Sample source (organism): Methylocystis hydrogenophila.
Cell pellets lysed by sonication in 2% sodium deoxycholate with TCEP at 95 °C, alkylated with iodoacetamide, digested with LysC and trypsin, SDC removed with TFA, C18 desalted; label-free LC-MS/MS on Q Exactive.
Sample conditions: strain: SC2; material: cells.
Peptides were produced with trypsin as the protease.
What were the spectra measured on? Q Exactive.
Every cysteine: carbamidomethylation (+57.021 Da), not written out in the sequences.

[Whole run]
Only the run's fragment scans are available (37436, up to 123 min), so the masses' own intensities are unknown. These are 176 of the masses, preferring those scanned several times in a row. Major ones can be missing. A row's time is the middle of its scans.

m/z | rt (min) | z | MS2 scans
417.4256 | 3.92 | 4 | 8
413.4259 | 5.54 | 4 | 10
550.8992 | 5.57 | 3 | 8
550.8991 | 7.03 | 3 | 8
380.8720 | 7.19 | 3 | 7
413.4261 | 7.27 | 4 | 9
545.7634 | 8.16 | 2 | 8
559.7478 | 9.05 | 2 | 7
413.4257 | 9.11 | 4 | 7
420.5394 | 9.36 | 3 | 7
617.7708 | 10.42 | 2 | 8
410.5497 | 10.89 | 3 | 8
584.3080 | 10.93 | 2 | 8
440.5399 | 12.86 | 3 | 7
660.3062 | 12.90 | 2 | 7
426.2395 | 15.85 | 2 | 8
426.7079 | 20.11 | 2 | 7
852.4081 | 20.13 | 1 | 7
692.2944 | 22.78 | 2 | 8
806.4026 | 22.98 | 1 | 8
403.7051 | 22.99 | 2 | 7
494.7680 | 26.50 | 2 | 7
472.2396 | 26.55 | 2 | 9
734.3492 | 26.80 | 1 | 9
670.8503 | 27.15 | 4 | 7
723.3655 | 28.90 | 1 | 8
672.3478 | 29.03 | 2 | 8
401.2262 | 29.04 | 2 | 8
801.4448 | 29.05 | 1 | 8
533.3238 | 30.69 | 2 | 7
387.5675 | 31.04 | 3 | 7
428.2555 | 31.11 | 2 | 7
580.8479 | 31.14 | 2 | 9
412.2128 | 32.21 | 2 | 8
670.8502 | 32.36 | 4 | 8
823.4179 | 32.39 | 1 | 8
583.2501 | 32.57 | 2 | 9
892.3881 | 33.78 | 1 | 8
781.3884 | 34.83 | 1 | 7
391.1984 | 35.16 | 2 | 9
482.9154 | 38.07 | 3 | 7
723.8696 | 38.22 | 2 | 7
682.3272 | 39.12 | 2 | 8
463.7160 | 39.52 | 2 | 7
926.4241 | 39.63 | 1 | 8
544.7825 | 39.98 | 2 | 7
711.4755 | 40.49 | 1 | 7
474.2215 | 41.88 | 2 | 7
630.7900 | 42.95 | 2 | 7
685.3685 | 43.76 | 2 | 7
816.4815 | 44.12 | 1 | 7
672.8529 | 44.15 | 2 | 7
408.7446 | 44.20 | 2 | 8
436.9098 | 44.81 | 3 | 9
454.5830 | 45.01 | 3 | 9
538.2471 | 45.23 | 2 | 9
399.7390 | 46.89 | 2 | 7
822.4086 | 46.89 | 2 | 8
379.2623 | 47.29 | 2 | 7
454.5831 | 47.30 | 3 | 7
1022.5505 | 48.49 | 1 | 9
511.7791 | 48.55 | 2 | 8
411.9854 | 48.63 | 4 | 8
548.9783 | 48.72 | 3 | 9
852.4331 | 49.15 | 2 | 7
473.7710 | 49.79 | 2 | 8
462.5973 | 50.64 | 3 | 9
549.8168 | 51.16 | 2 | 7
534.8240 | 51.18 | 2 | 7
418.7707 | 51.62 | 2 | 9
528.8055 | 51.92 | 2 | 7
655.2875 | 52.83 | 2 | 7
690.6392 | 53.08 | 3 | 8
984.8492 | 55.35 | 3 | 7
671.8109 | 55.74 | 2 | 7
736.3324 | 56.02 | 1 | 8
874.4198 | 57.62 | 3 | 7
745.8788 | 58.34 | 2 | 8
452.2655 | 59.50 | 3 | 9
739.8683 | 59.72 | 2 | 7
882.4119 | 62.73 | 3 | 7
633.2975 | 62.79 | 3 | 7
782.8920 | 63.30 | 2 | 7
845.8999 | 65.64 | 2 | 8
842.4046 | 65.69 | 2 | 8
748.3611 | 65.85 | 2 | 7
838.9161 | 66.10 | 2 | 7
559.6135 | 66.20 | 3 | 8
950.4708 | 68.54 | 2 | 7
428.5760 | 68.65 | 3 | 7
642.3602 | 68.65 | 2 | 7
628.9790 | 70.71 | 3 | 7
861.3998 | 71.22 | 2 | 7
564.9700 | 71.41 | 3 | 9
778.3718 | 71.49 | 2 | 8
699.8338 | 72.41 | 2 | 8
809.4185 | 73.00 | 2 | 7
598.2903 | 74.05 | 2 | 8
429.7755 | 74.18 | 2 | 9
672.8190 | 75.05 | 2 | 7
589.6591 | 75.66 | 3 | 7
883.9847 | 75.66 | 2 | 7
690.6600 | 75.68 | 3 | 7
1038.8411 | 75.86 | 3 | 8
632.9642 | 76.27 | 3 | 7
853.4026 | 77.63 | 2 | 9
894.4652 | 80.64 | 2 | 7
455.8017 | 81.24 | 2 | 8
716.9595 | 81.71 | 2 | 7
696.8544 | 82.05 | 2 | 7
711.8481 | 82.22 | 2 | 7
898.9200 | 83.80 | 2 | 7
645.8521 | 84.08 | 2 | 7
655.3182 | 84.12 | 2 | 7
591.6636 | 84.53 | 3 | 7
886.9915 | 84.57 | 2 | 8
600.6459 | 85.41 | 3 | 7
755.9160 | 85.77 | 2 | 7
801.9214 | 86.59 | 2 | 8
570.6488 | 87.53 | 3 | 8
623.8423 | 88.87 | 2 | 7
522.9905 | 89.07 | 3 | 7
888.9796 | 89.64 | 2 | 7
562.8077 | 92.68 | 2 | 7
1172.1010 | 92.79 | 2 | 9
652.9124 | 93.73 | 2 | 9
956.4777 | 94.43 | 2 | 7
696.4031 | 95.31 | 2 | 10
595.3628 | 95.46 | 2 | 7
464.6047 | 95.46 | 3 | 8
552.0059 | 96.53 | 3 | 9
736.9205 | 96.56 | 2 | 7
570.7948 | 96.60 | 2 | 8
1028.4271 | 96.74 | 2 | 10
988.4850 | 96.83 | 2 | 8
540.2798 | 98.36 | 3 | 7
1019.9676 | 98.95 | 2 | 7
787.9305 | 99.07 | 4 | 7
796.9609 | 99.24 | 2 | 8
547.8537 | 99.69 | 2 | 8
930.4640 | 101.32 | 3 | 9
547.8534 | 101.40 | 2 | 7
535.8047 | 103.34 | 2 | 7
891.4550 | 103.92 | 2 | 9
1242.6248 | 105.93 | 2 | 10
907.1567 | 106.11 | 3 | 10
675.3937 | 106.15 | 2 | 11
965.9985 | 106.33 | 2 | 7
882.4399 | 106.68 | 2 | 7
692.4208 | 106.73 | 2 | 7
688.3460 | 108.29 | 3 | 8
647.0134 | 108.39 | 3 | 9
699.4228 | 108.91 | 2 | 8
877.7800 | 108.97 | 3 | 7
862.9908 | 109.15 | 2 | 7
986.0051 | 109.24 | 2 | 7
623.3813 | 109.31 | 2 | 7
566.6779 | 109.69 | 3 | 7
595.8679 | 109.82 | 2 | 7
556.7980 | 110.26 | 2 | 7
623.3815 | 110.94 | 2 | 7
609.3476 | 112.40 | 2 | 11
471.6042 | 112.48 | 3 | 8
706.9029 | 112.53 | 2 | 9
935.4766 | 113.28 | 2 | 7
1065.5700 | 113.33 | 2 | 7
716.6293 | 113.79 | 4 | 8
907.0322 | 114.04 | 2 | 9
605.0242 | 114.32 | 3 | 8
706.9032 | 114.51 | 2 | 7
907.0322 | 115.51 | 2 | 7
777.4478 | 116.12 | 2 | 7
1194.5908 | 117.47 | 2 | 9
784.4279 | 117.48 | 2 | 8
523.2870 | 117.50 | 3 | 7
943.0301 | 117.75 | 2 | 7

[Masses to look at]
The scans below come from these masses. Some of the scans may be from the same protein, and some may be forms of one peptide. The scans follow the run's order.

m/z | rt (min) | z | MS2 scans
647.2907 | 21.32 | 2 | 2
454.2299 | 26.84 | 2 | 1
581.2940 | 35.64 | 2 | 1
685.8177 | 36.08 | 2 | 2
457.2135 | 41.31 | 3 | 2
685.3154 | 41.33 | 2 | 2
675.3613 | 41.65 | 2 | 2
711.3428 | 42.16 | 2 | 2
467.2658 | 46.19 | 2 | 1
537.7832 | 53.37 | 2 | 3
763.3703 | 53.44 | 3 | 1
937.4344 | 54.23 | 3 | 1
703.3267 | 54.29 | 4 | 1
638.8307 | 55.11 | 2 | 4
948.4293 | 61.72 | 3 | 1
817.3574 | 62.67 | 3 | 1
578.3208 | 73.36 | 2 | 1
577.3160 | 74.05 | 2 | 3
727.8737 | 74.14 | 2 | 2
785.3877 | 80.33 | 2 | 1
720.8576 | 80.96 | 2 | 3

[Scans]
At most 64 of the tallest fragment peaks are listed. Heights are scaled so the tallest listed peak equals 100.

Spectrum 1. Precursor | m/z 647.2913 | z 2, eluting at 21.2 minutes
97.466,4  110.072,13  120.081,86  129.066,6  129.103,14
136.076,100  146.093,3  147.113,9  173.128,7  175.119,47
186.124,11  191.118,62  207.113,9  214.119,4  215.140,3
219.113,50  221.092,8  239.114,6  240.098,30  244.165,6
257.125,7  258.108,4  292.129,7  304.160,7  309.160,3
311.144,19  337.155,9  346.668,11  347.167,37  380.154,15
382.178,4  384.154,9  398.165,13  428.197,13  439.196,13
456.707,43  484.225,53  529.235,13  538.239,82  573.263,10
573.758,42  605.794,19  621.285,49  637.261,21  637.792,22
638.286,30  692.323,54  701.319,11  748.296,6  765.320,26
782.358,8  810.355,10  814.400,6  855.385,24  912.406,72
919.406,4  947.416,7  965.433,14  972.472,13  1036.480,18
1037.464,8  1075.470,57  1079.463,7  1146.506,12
Top candidate: FAYGYAHHGDR [high]
Source protein: Formate dehydrogenase subunit alpha (EHO51_01455, A0A3G8M0L5, Methylocystis rosea)
Peak labels: H immonium at 110.072, F immonium at 120.081, Y immonium at 136.076, y1 at 175.119, a2 at 191.118, b2 at 219.113, int YG at 221.092, int AYG at 292.129, y5²⁺ at 311.144, y6²⁺ at 346.668, y3 at 347.167, b3 at 382.178, int YGY at 384.154, y7²⁺ at 428.197, b4 at 439.196, y8²⁺ at 456.707, y4 at 484.225, y9-H2O²⁺ at 529.235, y9²⁺ at 538.239, y10²⁺ at 573.758, y5 at 621.285, parent-H2O²⁺ at 638.286, y6 at 692.323, a7 at 782.358, b7 at 810.355, y7 at 855.385, y8 at 912.406, b8 at 947.416, y9 at 1075.470, y10 at 1146.506

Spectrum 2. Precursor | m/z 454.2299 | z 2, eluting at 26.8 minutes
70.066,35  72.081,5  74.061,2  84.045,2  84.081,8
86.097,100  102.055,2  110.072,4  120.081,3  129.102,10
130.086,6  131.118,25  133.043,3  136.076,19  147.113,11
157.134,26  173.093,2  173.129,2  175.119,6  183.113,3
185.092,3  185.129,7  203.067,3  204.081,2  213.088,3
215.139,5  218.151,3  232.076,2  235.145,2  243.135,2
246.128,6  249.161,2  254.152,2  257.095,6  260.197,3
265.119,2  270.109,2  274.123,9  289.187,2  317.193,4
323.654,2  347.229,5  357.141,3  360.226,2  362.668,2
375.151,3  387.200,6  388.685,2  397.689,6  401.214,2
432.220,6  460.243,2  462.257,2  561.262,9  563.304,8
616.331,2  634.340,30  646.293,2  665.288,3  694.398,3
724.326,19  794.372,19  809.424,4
Top candidate: LCATDSIK [high]
Source protein: Formate dehydrogenase subunit alpha (EHO51_01455, A0A3G8M0L5, Methylocystis rosea)
Peak labels: T immonium at 74.061, K-NH3 immonium at 84.081, L/I immonium at 86.097, y1-H2O at 129.102, y1-NH3 at 130.086, C(cam) immonium at 133.043, y1 at 147.113, int AT at 173.093, int DS at 203.067, int CA-CO at 204.081, int CA at 232.076, a2 at 246.128, y2 at 260.197, b2 at 274.123, y3 at 347.229, int ATDS at 375.151, y7-H2O²⁺ at 388.685, y7²⁺ at 397.689, y4 at 462.257, y5 at 563.304, y6-H2O at 616.331, y6 at 634.340, y7 at 794.372
Another precursor seems to contribute: ALYEDAAR (2+), giving y1 at 175.119, b2 at 185.129, y3 at 317.193, y4 at 432.220, y5 at 561.262, y6 at 724.326

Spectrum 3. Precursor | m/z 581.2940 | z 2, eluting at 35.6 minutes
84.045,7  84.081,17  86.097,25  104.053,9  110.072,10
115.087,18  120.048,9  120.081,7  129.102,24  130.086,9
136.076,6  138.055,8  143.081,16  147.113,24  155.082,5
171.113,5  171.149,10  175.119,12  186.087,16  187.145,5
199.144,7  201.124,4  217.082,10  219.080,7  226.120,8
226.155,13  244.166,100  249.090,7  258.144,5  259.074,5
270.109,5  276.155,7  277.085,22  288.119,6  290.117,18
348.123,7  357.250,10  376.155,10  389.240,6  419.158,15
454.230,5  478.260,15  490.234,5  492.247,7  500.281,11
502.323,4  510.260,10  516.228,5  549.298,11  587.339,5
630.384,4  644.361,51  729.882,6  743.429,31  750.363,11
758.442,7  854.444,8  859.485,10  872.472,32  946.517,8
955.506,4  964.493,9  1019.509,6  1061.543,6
Top candidate: AAM[+15.9949]EVGTEIPK [high]
Source protein: Formate dehydrogenase subunit alpha (EHO51_01455, A0A3G8M0L5, Methylocystis rosea)
Peak labels: E-H2O immonium at 84.045, K-NH3 immonium at 84.081, L/I immonium at 86.097, M immonium at 104.053, a2 at 115.087, y1-H2O at 129.102, y1-NH3 at 130.086, b2 at 143.081, y1 at 147.113, int AM[+15.9949] at 219.080, b3-CH4SO at 226.120, y2-H2O at 226.155, y2 at 244.166, int M[+15.9949]E-CO at 249.090, int VGT at 258.144, int M[+15.9949]E-H2O at 259.074, int GTE-H2O at 270.109, int M[+15.9949]E at 277.085, int GTE at 288.119, b3 at 290.117, int AM[+15.9949]E at 348.123, y3 at 357.250, int M[+15.9949]EV at 376.155, b4 at 419.158, b5-CH4SO at 454.230, y9-CH4SO²⁺ at 478.260, y9²⁺ at 510.260, parent-CH4SO²⁺ at 549.298, y5 at 587.339, y6 at 644.361, y7 at 743.429, y8 at 872.472, y9-CH4SO at 955.506, y9 at 1019.509

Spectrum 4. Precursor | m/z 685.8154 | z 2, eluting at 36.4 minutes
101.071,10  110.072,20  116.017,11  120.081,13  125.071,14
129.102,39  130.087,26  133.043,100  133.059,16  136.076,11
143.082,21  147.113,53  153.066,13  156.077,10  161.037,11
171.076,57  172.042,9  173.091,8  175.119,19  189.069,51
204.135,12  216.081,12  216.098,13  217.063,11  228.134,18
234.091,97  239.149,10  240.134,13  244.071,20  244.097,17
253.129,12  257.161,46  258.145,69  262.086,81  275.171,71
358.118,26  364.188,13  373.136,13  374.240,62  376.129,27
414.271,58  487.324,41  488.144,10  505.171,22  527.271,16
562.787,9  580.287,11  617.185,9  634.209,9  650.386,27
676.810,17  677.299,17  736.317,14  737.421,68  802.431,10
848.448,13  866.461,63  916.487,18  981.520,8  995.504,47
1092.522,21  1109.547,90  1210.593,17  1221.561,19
Top candidate: CTNEESYLVQK [high]
Source protein: Formate dehydrogenase subunit alpha (EHO51_01455, A0A3G8M0L5, Methylocystis rosea)
Peak labels: Q immonium at 101.071, y1-H2O at 129.102, y1-NH3 at 130.087, a1 at 133.043, Y immonium at 136.076, y1 at 147.113, int TN at 216.098, int VQ at 228.134, a2 at 234.091, y2-H2O at 257.161, y2-NH3 at 258.145, b2 at 262.086, y2 at 275.171, b3-H2O at 358.118, int SYL at 364.188, int NEE at 373.136, y3 at 374.240, b3 at 376.129, y4 at 487.324, b4-NH3 at 488.144, b4 at 505.171, b5-NH3 at 617.185, b5 at 634.209, y5 at 650.386, parent-H2O²⁺ at 676.810, parent-NH3²⁺ at 677.299, y6 at 737.421, y7-H2O at 848.448, y7 at 866.461, y8 at 995.504, y9-NH3 at 1092.522, y9 at 1109.547, y10 at 1210.593

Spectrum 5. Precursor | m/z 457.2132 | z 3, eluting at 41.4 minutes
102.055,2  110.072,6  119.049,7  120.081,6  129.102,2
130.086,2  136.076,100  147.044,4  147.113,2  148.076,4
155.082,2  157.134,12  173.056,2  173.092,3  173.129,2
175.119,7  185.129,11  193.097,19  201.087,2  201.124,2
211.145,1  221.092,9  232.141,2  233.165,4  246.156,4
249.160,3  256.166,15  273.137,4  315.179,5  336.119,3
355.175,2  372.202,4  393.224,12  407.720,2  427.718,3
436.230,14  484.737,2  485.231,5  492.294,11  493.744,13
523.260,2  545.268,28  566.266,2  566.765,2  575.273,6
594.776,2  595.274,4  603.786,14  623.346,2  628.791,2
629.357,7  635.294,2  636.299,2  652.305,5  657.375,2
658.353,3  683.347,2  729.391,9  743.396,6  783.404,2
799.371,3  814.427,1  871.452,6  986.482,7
Top candidate: YGYDGANHVFAR [high]
Source protein: Formate dehydrogenase subunit alpha (EHO51_01455, A0A3G8M0L5, Methylocystis rosea)
Peak labels: H immonium at 110.072, F immonium at 120.081, Y immonium at 136.076, int DG at 173.056, y1 at 175.119, a2 at 193.097, b2 at 221.092, y2 at 246.156, y5²⁺ at 315.179, int GYD at 336.119, y6²⁺ at 372.202, y3 at 393.224, y7²⁺ at 407.720, y8-NH3²⁺ at 427.718, y8²⁺ at 436.230, y9-H2O²⁺ at 484.737, y9-NH3²⁺ at 485.231, y4 at 492.294, y9²⁺ at 493.744, y10-H2O²⁺ at 566.266, y10-NH3²⁺ at 566.765, y10²⁺ at 575.273, y11-H2O²⁺ at 594.776, y11-NH3²⁺ at 595.274, y11²⁺ at 603.786, y5 at 629.357, y6 at 743.396, y7 at 814.427, y8 at 871.452, y9 at 986.482

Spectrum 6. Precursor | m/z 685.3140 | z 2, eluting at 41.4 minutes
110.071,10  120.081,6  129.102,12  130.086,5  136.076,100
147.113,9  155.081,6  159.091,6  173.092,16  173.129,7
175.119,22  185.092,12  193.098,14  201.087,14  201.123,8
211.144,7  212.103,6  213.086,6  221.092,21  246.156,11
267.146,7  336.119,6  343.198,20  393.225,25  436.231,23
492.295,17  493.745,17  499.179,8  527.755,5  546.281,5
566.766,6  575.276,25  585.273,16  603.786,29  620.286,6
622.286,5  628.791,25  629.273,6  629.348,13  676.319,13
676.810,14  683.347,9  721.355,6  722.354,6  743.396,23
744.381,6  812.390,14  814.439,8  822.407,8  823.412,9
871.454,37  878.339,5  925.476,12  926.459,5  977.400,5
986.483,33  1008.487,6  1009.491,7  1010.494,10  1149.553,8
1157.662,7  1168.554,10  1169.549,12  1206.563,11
The same neutral mass as scan 5, at another charge and at about the same time. Recurring here: scan 5's y6, y7, y8, y8²⁺, y9, y9²⁺, y10²⁺ and y11²⁺.
Top candidate: YGYDGANHVFAR [high]
Source protein: Formate dehydrogenase subunit alpha (EHO51_01455, A0A3G8M0L5, Methylocystis rosea)
Peak labels: H immonium at 110.071, F immonium at 120.081, Y immonium at 136.076, y1 at 175.119, a2 at 193.098, b2 at 221.092, y2 at 246.156, int GYD at 336.119, y3 at 393.225, y8²⁺ at 436.231, y4 at 492.295, y9²⁺ at 493.745, b4 at 499.179, y10-NH3²⁺ at 566.766, y10²⁺ at 575.276, y11²⁺ at 603.786, y5 at 629.348, parent-H2O²⁺ at 676.319, parent-NH3²⁺ at 676.810, y6 at 743.396, y7 at 814.439, y8 at 871.454, b8 at 878.339, y9 at 986.483, y10 at 1149.553, y11 at 1206.563

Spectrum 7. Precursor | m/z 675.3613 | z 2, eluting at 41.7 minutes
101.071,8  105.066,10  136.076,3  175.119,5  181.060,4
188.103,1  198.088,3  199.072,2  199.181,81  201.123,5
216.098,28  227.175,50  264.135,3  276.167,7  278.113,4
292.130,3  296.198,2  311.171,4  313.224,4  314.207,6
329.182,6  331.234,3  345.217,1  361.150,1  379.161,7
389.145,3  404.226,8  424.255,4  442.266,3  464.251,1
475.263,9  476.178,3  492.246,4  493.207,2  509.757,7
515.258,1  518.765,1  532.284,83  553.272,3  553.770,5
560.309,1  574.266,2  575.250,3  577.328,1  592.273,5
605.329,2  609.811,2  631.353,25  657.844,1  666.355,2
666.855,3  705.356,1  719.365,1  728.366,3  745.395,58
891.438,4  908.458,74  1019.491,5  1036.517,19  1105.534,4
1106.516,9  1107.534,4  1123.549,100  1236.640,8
Top candidate: ILSQYNVGAQTR [high]
Source protein: Formate dehydrogenase subunit alpha (EHO51_01455, A0A3G8M0L5, Methylocystis rosea)
Peak labels: Q immonium at 101.071, Y immonium at 136.076, y1 at 175.119, int SQ-CO at 188.103, int SQ-H2O at 198.088, a2 at 199.181, int LS at 201.123, int SQ at 216.098, b2 at 227.175, int QY-CO at 264.135, y2 at 276.167, int YN at 278.113, int QY at 292.130, b3-H2O at 296.198, int LSQ-H2O at 311.171, b3 at 314.207, int LSQ at 329.182, int SQY-H2O at 361.150, int SQY at 379.161, y3 at 404.226, b4-H2O at 424.255, b4 at 442.266, y4 at 475.263, int LSQY at 492.246, int SQYN at 493.207, y9-H2O²⁺ at 509.757, y5-NH3 at 515.258, y9²⁺ at 518.765, y5 at 532.284, y10-H2O²⁺ at 553.272, y10-NH3²⁺ at 553.770, b5 at 605.329, y11-H2O²⁺ at 609.811, y6 at 631.353, parent-H2O²⁺ at 666.355, parent-NH3²⁺ at 666.855, b6 at 719.365, y7-NH3 at 728.366, y7 at 745.395, y8-NH3 at 891.438, y8 at 908.458, y9-NH3 at 1019.491, y9 at 1036.517, y10-H2O at 1105.534, y10-NH3 at 1106.516, y10 at 1123.549, y11 at 1236.640

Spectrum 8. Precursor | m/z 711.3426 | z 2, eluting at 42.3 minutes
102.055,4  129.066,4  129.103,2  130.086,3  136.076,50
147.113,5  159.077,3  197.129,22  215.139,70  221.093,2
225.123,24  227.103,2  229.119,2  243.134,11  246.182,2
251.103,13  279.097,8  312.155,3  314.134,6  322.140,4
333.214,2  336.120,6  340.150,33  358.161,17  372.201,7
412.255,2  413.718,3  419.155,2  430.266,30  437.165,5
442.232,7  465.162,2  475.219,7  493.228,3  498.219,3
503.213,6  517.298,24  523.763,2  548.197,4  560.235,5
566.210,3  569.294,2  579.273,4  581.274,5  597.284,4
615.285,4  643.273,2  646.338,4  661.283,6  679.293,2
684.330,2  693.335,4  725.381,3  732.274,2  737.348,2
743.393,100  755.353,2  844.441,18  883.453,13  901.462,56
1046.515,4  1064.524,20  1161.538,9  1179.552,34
Top candidate: EIDYGTPESPSVK [high]
Source protein: Formate dehydrogenase subunit alpha (EHO51_01455, A0A3G8M0L5, Methylocystis rosea)
Peak labels: a1 at 102.055, y1-H2O at 129.103, y1-NH3 at 130.086, Y immonium at 136.076, y1 at 147.113, int GT at 159.077, a2 at 215.139, int YG at 221.093, b2-H2O at 225.123, int PE at 227.103, int ID at 229.119, b2 at 243.134, y2 at 246.182, int DY-CO at 251.103, int DY at 279.097, int PES at 314.134, int YGT at 322.140, y3 at 333.214, int DYG at 336.120, b3-H2O at 340.150, b3 at 358.161, y7²⁺ at 372.201, y4-H2O at 412.255, y8-H2O²⁺ at 413.718, y4 at 430.266, int DYGT at 437.165, y9-H2O²⁺ at 442.232, int PESPS at 498.219, b4-H2O at 503.213, y5 at 517.298, y10-H2O²⁺ at 523.763, b5-H2O at 560.235, y11-H2O²⁺ at 581.274, int PESPSV at 597.284, y6 at 646.338, b6-H2O at 661.283, b6 at 679.293, y7-H2O at 725.381, y7 at 743.393, y8 at 844.441, y9-H2O at 883.453, y9 at 901.462, y10-H2O at 1046.515, y10 at 1064.524, y11-H2O at 1161.538, y11 at 1179.552

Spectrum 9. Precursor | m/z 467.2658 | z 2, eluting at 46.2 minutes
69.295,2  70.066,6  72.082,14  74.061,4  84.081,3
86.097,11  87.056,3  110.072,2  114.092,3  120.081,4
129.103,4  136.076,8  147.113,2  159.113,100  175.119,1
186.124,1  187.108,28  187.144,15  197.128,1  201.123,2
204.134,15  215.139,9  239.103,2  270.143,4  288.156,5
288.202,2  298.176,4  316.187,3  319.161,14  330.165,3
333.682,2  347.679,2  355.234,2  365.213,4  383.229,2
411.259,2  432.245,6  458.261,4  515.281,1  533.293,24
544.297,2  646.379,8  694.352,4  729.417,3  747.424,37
Top candidate: SVTLTIDGK [high]
Source protein: Formate dehydrogenase subunit alpha (EHO51_01455, A0A3G8M0L5, Methylocystis rosea)
Peak labels: V immonium at 72.082, T immonium at 74.061, K-NH3 immonium at 84.081, L/I immonium at 86.097, y1-H2O at 129.103, y1 at 147.113, a2 at 159.113, y2-H2O at 186.124, b2 at 187.108, int TL-CO at 187.144, int TL-H2O at 197.128, int VT at 201.123, y2 at 204.134, int TL at 215.139, b3-H2O at 270.143, b3 at 288.156, int TLT-H2O at 298.176, int TLT at 316.187, y3 at 319.161, int TID at 330.165, y7-H2O²⁺ at 365.213, b4-H2O at 383.229, y4 at 432.245, parent-H2O²⁺ at 458.261, y5-H2O at 515.281, y5 at 533.293, y6 at 646.379, y7-H2O at 729.417, y7 at 747.424

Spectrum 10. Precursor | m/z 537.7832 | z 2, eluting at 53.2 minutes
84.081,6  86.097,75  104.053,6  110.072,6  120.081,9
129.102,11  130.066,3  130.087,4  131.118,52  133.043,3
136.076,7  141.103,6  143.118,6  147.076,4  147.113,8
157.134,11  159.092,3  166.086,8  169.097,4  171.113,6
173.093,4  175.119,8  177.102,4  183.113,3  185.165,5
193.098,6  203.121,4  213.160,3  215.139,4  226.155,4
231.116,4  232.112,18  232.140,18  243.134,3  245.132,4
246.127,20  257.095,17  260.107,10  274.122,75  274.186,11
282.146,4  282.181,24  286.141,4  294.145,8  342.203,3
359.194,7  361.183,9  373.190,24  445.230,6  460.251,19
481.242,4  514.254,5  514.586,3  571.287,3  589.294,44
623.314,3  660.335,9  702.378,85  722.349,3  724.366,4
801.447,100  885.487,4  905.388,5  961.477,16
Top candidate: LCVIEVEGR [high]
Source protein: Formate dehydrogenase subunit alpha (EHO51_01455, A0A3G8M0L5, Methylocystis rosea)
Peak labels: L/I immonium at 86.097, C(cam) immonium at 133.043, y1 at 175.119, int VI-CO at 185.165, int VI at 213.160, int IE-CO at 215.139, int CV-CO at 232.112, y2 at 232.140, int IE at 243.134, a2 at 246.127, int CV at 260.107, b2 at 274.122, int VEG at 286.141, int VIE at 342.203, y3 at 361.183, b3 at 373.190, y4 at 460.251, y8²⁺ at 481.242, y5-H2O at 571.287, y5 at 589.294, y6 at 702.378, y7 at 801.447, y8 at 961.477

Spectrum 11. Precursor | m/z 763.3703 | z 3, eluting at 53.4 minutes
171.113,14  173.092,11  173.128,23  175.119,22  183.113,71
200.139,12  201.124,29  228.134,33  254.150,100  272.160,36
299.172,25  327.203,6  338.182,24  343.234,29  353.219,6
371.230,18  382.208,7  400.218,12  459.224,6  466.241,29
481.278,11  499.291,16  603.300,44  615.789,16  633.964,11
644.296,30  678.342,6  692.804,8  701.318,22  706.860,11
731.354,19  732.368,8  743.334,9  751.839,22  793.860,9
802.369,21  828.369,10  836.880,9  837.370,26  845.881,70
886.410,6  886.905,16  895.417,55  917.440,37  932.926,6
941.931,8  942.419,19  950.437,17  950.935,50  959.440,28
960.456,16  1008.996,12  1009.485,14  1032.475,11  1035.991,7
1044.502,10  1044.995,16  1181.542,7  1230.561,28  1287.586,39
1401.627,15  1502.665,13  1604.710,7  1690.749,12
Top candidate: VTAVQVSTTNGPTDWQHQYR [high]
Source protein: Formate dehydrogenase subunit alpha (EHO51_01455, A0A3G8M0L5, Methylocystis rosea)
Peak labels: int AV at 171.113, int TA at 173.092, a2 at 173.128, y1 at 175.119, b2-H2O at 183.113, int VQ-CO at 200.139, b2 at 201.124, int VQ at 228.134, b3-H2O at 254.150, b3 at 272.160, int AVQ at 299.172, int VQV at 327.203, y2 at 338.182, a4 at 343.234, b4-H2O at 353.219, b4 at 371.230, int TAVQ at 400.218, y6²⁺ at 459.224, y3 at 466.241, b5-H2O at 481.278, b5 at 499.291, y4 at 603.300, y9²⁺ at 615.789, y10²⁺ at 644.296, y11-NH3²⁺ at 692.804, y11²⁺ at 701.318, y5 at 731.354, y12-NH3²⁺ at 743.334, y12²⁺ at 751.839, y13-NH3²⁺ at 793.860, y13²⁺ at 802.369, y14-H2O²⁺ at 836.880, y14-NH3²⁺ at 837.370, y14²⁺ at 845.881, y15-H2O²⁺ at 886.410, y15-NH3²⁺ at 886.905, y15²⁺ at 895.417, y6 at 917.440, y16-H2O²⁺ at 950.437, y16-NH3²⁺ at 950.935, y16²⁺ at 959.440, y7 at 1032.475, y18-NH3²⁺ at 1035.991, y18²⁺ at 1044.502, y18²⁺ isotope at 1044.995, y9 at 1230.561, y10 at 1287.586, y11 at 1401.627, y12 at 1502.665, y14 at 1690.749

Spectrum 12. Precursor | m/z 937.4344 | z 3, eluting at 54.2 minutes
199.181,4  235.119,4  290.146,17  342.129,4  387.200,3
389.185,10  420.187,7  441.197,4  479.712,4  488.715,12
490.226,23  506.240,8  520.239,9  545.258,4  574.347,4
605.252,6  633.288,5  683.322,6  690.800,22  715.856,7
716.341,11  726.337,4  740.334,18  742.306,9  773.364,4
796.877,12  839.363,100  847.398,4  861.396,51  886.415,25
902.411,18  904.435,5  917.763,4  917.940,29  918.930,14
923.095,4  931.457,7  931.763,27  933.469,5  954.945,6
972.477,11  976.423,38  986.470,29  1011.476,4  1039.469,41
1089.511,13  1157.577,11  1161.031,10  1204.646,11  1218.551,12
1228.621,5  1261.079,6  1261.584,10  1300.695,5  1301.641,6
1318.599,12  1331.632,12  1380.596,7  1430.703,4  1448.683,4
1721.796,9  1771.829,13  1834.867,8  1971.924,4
Top candidate: RTENSQWHPEDVLEIHPHDAEDR [high]
Source protein: Formate dehydrogenase subunit alpha (EHO51_01455, A0A3G8M0L5, Methylocystis rosea)
Peak labels: int HP at 235.119, y2 at 290.146, int PED at 342.129, b3 at 387.200, y7²⁺ at 420.187, int PEDV at 441.197, y8-H2O²⁺ at 479.712, y8²⁺ at 488.715, y4 at 490.226, b8²⁺ at 520.239, y9²⁺ at 545.258, y5 at 605.252, b10²⁺ at 633.288, int PEDVLE at 683.322, b11²⁺ at 690.800, y12²⁺ at 715.856, b12²⁺ at 740.334, y6 at 742.306, y13²⁺ at 773.364, b13²⁺ at 796.877, y7 at 839.363, b14²⁺ at 861.396, y15²⁺ at 886.415, b7 at 902.411, b15²⁺ at 917.940, parent-NH3³⁺ at 931.763, y16²⁺ at 954.945, y8 at 976.423, b16²⁺ at 986.470, a8 at 1011.476, b8 at 1039.469, y9 at 1089.511, b19²⁺ at 1161.031, y10 at 1218.551, b21²⁺ at 1261.079, b21²⁺ isotope at 1261.584, b22²⁺ at 1318.599, y11 at 1331.632, b11 at 1380.596, y12 at 1430.703, b14 at 1721.796, y15 at 1771.829, b15 at 1834.867, b16 at 1971.924

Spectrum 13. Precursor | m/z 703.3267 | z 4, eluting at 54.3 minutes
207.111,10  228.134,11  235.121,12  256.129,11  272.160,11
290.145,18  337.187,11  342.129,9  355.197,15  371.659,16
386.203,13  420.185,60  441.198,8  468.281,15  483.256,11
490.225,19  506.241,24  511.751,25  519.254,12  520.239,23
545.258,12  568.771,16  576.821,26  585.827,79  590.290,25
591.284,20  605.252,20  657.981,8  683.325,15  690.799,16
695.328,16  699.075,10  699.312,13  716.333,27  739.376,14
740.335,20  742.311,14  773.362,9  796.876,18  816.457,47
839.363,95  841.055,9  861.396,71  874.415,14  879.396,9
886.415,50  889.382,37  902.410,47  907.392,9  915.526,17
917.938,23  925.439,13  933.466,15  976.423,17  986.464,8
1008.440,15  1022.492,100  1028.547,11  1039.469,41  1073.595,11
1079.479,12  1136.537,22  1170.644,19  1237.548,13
Same neutral mass as scan 12, in a different charge state and at about the same time. The peaks in common include scan 12's y5, y6, y7, y7²⁺, y8, y9²⁺, y13²⁺ and y15²⁺.
Top candidate: RTENSQWHPEDVLEIHPHDAEDR [high]
Source protein: Formate dehydrogenase subunit alpha (EHO51_01455, A0A3G8M0L5, Methylocystis rosea)
Peak labels: y2 at 290.145, int PED at 342.129, y6²⁺ at 371.659, y7²⁺ at 420.185, int PEDV at 441.198, y4 at 490.225, b8²⁺ at 520.239, y9²⁺ at 545.258, y15³⁺ at 591.284, y5 at 605.252, b16³⁺ at 657.981, int PEDVLE at 683.325, b11²⁺ at 690.799, parent-NH3⁴⁺ at 699.075, b6 at 716.333, b12²⁺ at 740.335, y6 at 742.311, y13²⁺ at 773.362, b13²⁺ at 796.876, y7 at 839.363, b21³⁺ at 841.055, b14²⁺ at 861.396, a7 at 874.415, b22³⁺ at 879.396, y15²⁺ at 886.415, b7 at 902.410, b15²⁺ at 917.938, y8 at 976.423, b16²⁺ at 986.464, b8 at 1039.469
Another precursor seems to contribute: YAPGTVIIATNER (2+), giving y4 at 519.254, y5 at 590.290, y7 at 816.457, y8 at 915.526, y10 at 1073.595, y11 at 1170.644

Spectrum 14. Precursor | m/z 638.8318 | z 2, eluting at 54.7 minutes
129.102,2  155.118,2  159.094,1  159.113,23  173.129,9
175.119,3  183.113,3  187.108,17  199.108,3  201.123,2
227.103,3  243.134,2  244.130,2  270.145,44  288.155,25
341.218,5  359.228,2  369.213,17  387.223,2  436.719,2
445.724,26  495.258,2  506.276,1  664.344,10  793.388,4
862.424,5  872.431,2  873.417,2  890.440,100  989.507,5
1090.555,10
Top candidate: SVTVPEGTSIMR [high]
Source protein: Formate dehydrogenase subunit alpha (EHO51_01455, A0A3G8M0L5, Methylocystis rosea)
Peak labels: a2 at 159.113, int VT-CO at 173.129, y1 at 175.119, int VT-H2O at 183.113, b2 at 187.108, int PE-CO at 199.108, int VT at 201.123, int PE at 227.103, b3-H2O at 270.145, b3 at 288.155, a4 at 359.228, b4-H2O at 369.213, b4 at 387.223, y8-H2O²⁺ at 436.719, y8²⁺ at 445.724, y9²⁺ at 495.258, y4 at 506.276, y6 at 664.344, y7 at 793.388, y8-H2O at 872.431, y8-NH3 at 873.417, y8 at 890.440, y9 at 989.507, y10 at 1090.555

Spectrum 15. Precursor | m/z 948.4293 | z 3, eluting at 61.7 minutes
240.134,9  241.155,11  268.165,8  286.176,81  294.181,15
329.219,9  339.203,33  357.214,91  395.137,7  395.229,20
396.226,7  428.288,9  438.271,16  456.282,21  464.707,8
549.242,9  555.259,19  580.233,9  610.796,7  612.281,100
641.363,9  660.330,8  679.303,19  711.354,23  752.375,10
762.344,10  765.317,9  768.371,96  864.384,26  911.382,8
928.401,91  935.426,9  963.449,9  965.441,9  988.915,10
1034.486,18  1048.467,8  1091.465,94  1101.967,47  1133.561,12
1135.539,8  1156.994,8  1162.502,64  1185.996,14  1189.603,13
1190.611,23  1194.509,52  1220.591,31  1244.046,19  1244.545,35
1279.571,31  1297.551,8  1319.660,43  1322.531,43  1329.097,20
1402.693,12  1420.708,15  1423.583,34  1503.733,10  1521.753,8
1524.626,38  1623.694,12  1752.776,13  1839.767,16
Top candidate: SVVAVGQPEHSEVTTCAYCGVGCTFK [high]
Source protein: Formate dehydrogenase subunit alpha (EHO51_01455, A0A3G8M0L5, Methylocystis rosea)
Peak labels: b3-H2O at 268.165, b3 at 286.176, y2 at 294.181, a4 at 329.219, b4-H2O at 339.203, b4 at 357.214, int CAY at 395.137, y3 at 395.229, a5 at 428.288, b5-H2O at 438.271, b5 at 456.282, y8²⁺ at 464.707, y4 at 555.259, int PEHSE at 580.233, b12²⁺ at 610.796, y5 at 612.281, b7 at 641.363, b13²⁺ at 660.330, int PEHSEV at 679.303, y6 at 711.354, b15-H2O²⁺ at 752.375, y7 at 768.371, y8-NH3 at 911.382, y8 at 928.401, y17²⁺ at 988.915, y9 at 1091.465, y19²⁺ at 1101.967, y20-H2O²⁺ at 1156.994, y10 at 1162.502, y21-NH3²⁺ at 1185.996, y21²⁺ at 1194.509, b12 at 1220.591, y22²⁺ at 1244.046, y22²⁺ isotope at 1244.545, b13 at 1319.660, y11 at 1322.531, y24²⁺ at 1329.097, b14-H2O at 1402.693, b14 at 1420.708, y12 at 1423.583, b15-H2O at 1503.733, b15 at 1521.753, y13 at 1524.626, y14 at 1623.694, y16 at 1839.767

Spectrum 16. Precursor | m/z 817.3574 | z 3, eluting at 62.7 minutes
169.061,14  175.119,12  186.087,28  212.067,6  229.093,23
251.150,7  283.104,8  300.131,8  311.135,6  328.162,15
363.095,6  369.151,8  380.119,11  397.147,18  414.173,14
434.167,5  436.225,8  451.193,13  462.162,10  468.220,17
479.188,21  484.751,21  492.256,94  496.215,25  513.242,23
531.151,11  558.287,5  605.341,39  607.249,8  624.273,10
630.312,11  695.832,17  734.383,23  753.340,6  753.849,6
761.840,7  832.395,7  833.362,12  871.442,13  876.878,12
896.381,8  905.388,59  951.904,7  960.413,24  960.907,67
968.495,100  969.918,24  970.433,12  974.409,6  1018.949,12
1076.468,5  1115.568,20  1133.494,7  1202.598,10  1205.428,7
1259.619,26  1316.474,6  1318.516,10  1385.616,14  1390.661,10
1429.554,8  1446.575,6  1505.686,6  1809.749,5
Top candidate: GQNNVQGSCDMGSFPHELPGYR [high]
Source protein: Formate dehydrogenase subunit alpha (EHO51_01455, A0A3G8M0L5, Methylocystis rosea)
Peak labels: b2-NH3 at 169.061, y1 at 175.119, b2 at 186.087, int NN at 229.093, b3-NH3 at 283.104, b3 at 300.131, int NNV at 328.162, int SCD at 363.095, b4-NH3 at 397.147, b4 at 414.173, y7²⁺ at 436.225, y8²⁺ at 484.751, y4 at 492.256, b5-NH3 at 496.215, b5 at 513.242, y9²⁺ at 558.287, y5 at 605.341, b6-NH3 at 624.273, y11²⁺ at 630.312, y12²⁺ at 695.832, y6 at 734.383, y13²⁺ at 753.340, y14²⁺ at 833.362, y7 at 871.442, y15²⁺ at 876.878, y16-H2O²⁺ at 896.381, y16²⁺ at 905.388, y17-H2O²⁺ at 960.413, y17-NH3²⁺ at 960.907, y8 at 968.495, y18²⁺ at 1018.949, y9 at 1115.568, y10 at 1202.598, y11 at 1259.619, y12 at 1390.661, y13 at 1505.686

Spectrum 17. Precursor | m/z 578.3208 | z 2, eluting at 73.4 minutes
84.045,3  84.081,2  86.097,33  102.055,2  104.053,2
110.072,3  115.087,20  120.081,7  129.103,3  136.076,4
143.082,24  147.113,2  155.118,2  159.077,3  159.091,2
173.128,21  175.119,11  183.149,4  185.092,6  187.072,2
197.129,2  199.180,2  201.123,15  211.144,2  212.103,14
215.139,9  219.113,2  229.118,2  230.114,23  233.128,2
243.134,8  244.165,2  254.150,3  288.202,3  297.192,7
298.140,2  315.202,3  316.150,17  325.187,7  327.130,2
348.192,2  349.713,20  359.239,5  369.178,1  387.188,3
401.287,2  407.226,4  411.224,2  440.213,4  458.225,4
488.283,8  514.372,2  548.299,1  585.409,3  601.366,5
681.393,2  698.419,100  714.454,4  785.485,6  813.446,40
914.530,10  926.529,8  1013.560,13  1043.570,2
Top candidate: AASLDPIEALR [high]
Source protein: Lipoprotein-releasing ABC transporter permease subunit (F7D13_03385, A0ABX6EGR1, Methylocystis rosea)
Peak labels: E-H2O immonium at 84.045, L/I immonium at 86.097, E immonium at 102.055, a2 at 115.087, b2 at 143.082, int AS at 159.077, int SL-CO at 173.128, y1 at 175.119, int PI-CO at 183.149, int SL at 201.123, int PI at 211.144, b3-H2O at 212.103, int IE-CO at 215.139, int LD at 229.118, b3 at 230.114, int IE at 243.134, y2 at 288.202, int SLD-H2O at 298.140, int SLD at 316.150, b4-H2O at 325.187, y6²⁺ at 349.713, y3 at 359.239, int ASLD at 387.188, y7²⁺ at 407.226, int PIEA at 411.224, b5-H2O at 440.213, b5 at 458.225, y4 at 488.283, y5 at 601.366, y6-NH3 at 681.393, y6 at 698.419, y7 at 813.446, y8 at 926.529, y9 at 1013.560

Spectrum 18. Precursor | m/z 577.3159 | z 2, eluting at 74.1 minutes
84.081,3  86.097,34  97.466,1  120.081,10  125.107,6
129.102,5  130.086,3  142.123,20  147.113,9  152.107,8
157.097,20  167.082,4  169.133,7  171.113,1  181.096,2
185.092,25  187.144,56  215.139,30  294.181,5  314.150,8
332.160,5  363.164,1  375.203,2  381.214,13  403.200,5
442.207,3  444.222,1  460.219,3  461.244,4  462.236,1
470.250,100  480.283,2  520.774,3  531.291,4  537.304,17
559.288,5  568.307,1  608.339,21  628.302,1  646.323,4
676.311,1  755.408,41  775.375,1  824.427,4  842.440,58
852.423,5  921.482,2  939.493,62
Top candidate: LTPSFAGVSFK [high]
Source protein: Formate dehydrogenase subunit alpha (EHO51_01455, A0A3G8M0L5, Methylocystis rosea)
Peak labels: K-NH3 immonium at 84.081, L/I immonium at 86.097, F immonium at 120.081, y1-H2O at 129.102, y1-NH3 at 130.086, y1 at 147.113, int GV at 157.097, int PS-H2O at 167.082, int PS at 185.092, a2 at 187.144, b2 at 215.139, y2 at 294.181, int PSF-H2O at 314.150, int PSF at 332.160, int SFAG at 363.164, int FAGV at 375.203, y3 at 381.214, int PSFA at 403.200, int PSFAG at 460.219, y9-H2O²⁺ at 461.244, y9²⁺ at 470.250, y4 at 480.283, y10²⁺ at 520.774, y5 at 537.304, int PSFAGV at 559.288, parent-H2O²⁺ at 568.307, y6 at 608.339, y7 at 755.408, y8-H2O at 824.427, y8 at 842.440, y9-H2O at 921.482, y9 at 939.493

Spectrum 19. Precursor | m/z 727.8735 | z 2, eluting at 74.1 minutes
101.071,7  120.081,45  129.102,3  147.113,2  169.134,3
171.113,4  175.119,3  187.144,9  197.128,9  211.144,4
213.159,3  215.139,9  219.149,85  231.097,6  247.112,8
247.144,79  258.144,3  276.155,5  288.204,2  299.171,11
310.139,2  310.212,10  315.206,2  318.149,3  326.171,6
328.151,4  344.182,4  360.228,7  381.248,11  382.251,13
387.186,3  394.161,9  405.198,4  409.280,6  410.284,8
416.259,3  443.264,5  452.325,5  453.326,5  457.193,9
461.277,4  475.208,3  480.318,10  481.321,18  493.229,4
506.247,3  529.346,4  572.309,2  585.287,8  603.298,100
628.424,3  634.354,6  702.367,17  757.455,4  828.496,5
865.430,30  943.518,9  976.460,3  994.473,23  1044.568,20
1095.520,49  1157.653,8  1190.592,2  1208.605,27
Top candidate: FVITEYVPTEEK [high]
Source protein: a variant or close relative of Formate dehydrogenase subunit alpha (EHO51_01455, A0A3G8M0L5, Methylocystis rosea)
Peak labels: F immonium at 120.081, y1-H2O at 129.102, y1 at 147.113, int VP-CO at 169.134, int IT-CO at 187.144, int VP at 197.128, int VI at 213.159, int IT at 215.139, a2 at 219.149, int TE at 231.097, b2 at 247.144, y2-H2O at 258.144, y2 at 276.155, int PTE-H2O at 310.139, int ITE-H2O at 326.171, int PTE at 328.151, int ITE at 344.182, b3 at 360.228, y3-H2O at 387.186, int TEY at 394.161, y3 at 405.198, b4-H2O at 443.264, int PTEE at 457.193, b4 at 461.277, int TEYV at 493.229, y4 at 506.247, b5-H2O at 572.309, y5-H2O at 585.287, y5 at 603.298, y6 at 702.367, y7 at 865.430, y8-H2O at 976.460, y8 at 994.473, y9 at 1095.520, y10-H2O at 1190.592, y10 at 1208.605
Another precursor seems to contribute: VAQLTDAEVLQIR (2+), giving b2 at 171.113, y1 at 175.119, y2 at 288.204, b3 at 299.171, y3 at 416.259, y4 at 529.346, y6 at 757.455, y7 at 828.496, y8 at 943.518, y9 at 1044.568, y10 at 1157.653

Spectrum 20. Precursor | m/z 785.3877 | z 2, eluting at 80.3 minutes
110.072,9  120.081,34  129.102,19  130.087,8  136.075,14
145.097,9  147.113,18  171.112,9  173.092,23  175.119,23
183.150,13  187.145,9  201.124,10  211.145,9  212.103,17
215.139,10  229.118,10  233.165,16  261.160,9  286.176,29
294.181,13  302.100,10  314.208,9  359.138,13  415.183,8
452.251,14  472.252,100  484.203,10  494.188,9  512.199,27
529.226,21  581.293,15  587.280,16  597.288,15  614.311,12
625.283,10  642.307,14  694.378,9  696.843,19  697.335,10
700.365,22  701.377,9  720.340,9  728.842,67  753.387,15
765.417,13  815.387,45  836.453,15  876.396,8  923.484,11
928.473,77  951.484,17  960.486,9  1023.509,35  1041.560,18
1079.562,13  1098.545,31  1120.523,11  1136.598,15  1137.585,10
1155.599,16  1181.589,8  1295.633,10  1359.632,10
Top candidate: IPNM[+15.9949]FDAAIEGTFK [fairly high]
Source protein: Formate dehydrogenase subunit alpha (EHO51_01455, A0A3G8M0L5, Methylocystis rosea)
Peak labels: F immonium at 120.081, y1-H2O at 129.102, y1-NH3 at 130.087, y1 at 147.113, a2 at 183.150, b2 at 211.145, y2 at 294.181, int PNM[+15.9949] at 359.138, y4 at 452.251, y5 at 581.293, y6 at 694.378, y13-CH4SO²⁺ at 696.843, y13²⁺ at 728.842, parent-CH4SO²⁺ at 753.387, y7 at 765.417, y8 at 836.453, b8 at 876.396, y9 at 951.484, y10 at 1098.545, y11-CH4SO at 1181.589, y12-CH4SO at 1295.633, y12 at 1359.632

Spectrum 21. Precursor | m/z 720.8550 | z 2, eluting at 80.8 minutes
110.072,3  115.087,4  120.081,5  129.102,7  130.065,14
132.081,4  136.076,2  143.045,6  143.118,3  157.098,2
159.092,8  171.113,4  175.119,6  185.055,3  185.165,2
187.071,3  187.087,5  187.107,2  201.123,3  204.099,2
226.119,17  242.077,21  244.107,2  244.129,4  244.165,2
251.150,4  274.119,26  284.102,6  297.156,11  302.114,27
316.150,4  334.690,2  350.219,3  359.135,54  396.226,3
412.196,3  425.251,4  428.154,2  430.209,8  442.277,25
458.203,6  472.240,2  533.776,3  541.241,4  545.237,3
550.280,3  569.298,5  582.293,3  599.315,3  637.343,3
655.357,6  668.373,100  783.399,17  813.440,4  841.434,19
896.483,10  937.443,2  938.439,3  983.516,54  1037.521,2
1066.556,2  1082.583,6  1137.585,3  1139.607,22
Top candidate: DWGVSLDPEPGLR [fairly high]
Source protein: Formate dehydrogenase subunit alpha (EHO51_01455, A0A3G8M0L5, Methylocystis rosea)
Peak labels: int GV-CO at 129.102, int GL-CO at 143.118, int GV at 157.098, W immonium at 159.092, int GL at 171.113, y1 at 175.119, int VS at 187.107, int SL at 201.123, int GVS-H2O at 226.119, int WG at 244.107, int GVS at 244.129, a2 at 274.119, b2-H2O at 284.102, b2 at 302.114, int SLD at 316.150, y6²⁺ at 334.690, b3 at 359.135, y4-NH3 at 425.251, a4 at 430.209, y4 at 442.277, b4 at 458.203, b5 at 545.237, y6 at 668.373, y7 at 783.399, y8 at 896.483, y9 at 983.516, y10 at 1082.583, y11 at 1139.607

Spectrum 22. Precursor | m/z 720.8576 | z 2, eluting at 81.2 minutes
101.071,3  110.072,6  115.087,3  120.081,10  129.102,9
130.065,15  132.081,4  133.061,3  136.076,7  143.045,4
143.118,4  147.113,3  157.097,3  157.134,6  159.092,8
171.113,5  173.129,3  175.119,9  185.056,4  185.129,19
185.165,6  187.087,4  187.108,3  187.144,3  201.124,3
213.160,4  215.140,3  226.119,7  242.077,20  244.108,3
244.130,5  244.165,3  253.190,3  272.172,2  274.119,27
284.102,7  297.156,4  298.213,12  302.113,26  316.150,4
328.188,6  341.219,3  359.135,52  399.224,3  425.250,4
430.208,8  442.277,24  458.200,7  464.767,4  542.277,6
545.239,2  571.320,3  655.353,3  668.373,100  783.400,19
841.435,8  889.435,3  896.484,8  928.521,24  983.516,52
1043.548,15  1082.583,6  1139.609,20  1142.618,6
Same precursor as scan 21 and at about the same time. Recurring here: scan 21's y1, y4, y6, y7, y8, y9, y10 and y11.
Top candidate: DWGVSLDPEPGLR [high]
Source protein: Formate dehydrogenase subunit alpha (EHO51_01455, A0A3G8M0L5, Methylocystis rosea)
Peak labels: int GV-CO at 129.102, int GL-CO at 143.118, int GV at 157.097, W immonium at 159.092, int GL at 171.113, int SL-CO at 173.129, y1 at 175.119, int VS at 187.108, int SL at 201.124, int GVS-H2O at 226.119, int WG at 244.108, int GVS at 244.130, a2 at 274.119, b2-H2O at 284.102, b2 at 302.113, int SLD at 316.150, b3 at 359.135, y4-NH3 at 425.250, a4 at 430.208, y4 at 442.277, b4 at 458.200, b5 at 545.239, y5 at 571.320, y6 at 668.373, y7 at 783.400, y8 at 896.484, y9 at 983.516, y10 at 1082.583, y11 at 1139.609

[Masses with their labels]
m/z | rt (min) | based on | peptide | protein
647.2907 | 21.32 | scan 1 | FAYGYAHHGDR | Formate dehydrogenase subunit alpha (A0A3G8M0L5)
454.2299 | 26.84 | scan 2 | LCATDSIK | Formate dehydrogenase subunit alpha (A0A3G8M0L5)
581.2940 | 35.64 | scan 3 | AAM[+15.9949]EVGTEIPK | Formate dehydrogenase subunit alpha (A0A3G8M0L5)
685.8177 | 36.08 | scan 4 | CTNEESYLVQK | Formate dehydrogenase subunit alpha (A0A3G8M0L5)
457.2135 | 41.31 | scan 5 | YGYDGANHVFAR | Formate dehydrogenase subunit alpha (A0A3G8M0L5)
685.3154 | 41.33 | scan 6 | YGYDGANHVFAR | Formate dehydrogenase subunit alpha (A0A3G8M0L5)
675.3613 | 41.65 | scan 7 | ILSQYNVGAQTR | Formate dehydrogenase subunit alpha (A0A3G8M0L5)
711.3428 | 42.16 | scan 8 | EIDYGTPESPSVK | Formate dehydrogenase subunit alpha (A0A3G8M0L5)
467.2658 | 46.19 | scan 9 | SVTLTIDGK | Formate dehydrogenase subunit alpha (A0A3G8M0L5)
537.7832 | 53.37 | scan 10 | LCVIEVEGR | Formate dehydrogenase subunit alpha (A0A3G8M0L5)
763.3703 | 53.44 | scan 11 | VTAVQVSTTNGPTDWQHQYR | Formate dehydrogenase subunit alpha (A0A3G8M0L5)
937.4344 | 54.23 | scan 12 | RTENSQWHPEDVLEIHPHDAEDR | Formate dehydrogenase subunit alpha (A0A3G8M0L5)
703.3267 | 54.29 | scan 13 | RTENSQWHPEDVLEIHPHDAEDR | Formate dehydrogenase subunit alpha (A0A3G8M0L5)
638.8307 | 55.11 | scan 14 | SVTVPEGTSIMR | Formate dehydrogenase subunit alpha (A0A3G8M0L5)
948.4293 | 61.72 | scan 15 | SVVAVGQPEHSEVTTCAYCGVGCTFK | Formate dehydrogenase subunit alpha (A0A3G8M0L5)
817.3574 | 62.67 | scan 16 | GQNNVQGSCDMGSFPHELPGYR | Formate dehydrogenase subunit alpha (A0A3G8M0L5)
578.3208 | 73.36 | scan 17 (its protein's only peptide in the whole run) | AASLDPIEALR | Lipoprotein-releasing ABC transporter permease subunit (A0ABX6EGR1) (rests on one peptide)
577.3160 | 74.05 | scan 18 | LTPSFAGVSFK | Formate dehydrogenase subunit alpha (A0A3G8M0L5)
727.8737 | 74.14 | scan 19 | FVITEYVPTEEK | a variant or close relative of Formate dehydrogenase subunit alpha (A0A3G8M0L5)
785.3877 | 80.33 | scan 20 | IPNM[+15.9949]FDAAIEGTFK | Formate dehydrogenase subunit alpha (A0A3G8M0L5)
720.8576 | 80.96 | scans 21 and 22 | DWGVSLDPEPGLR | Formate dehydrogenase subunit alpha (A0A3G8M0L5)

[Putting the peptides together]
- Scans 1, 2, 3, 4, 5, 6, 7, 8, 9, 10, 11, 12, 13, 14, 15, 16, 18, 19, 20, 21 and 22: 18 peptides of Formate dehydrogenase subunit alpha (EHO51_01455, A0A3G8M0L5, Methylocystis rosea) or of its close relatives.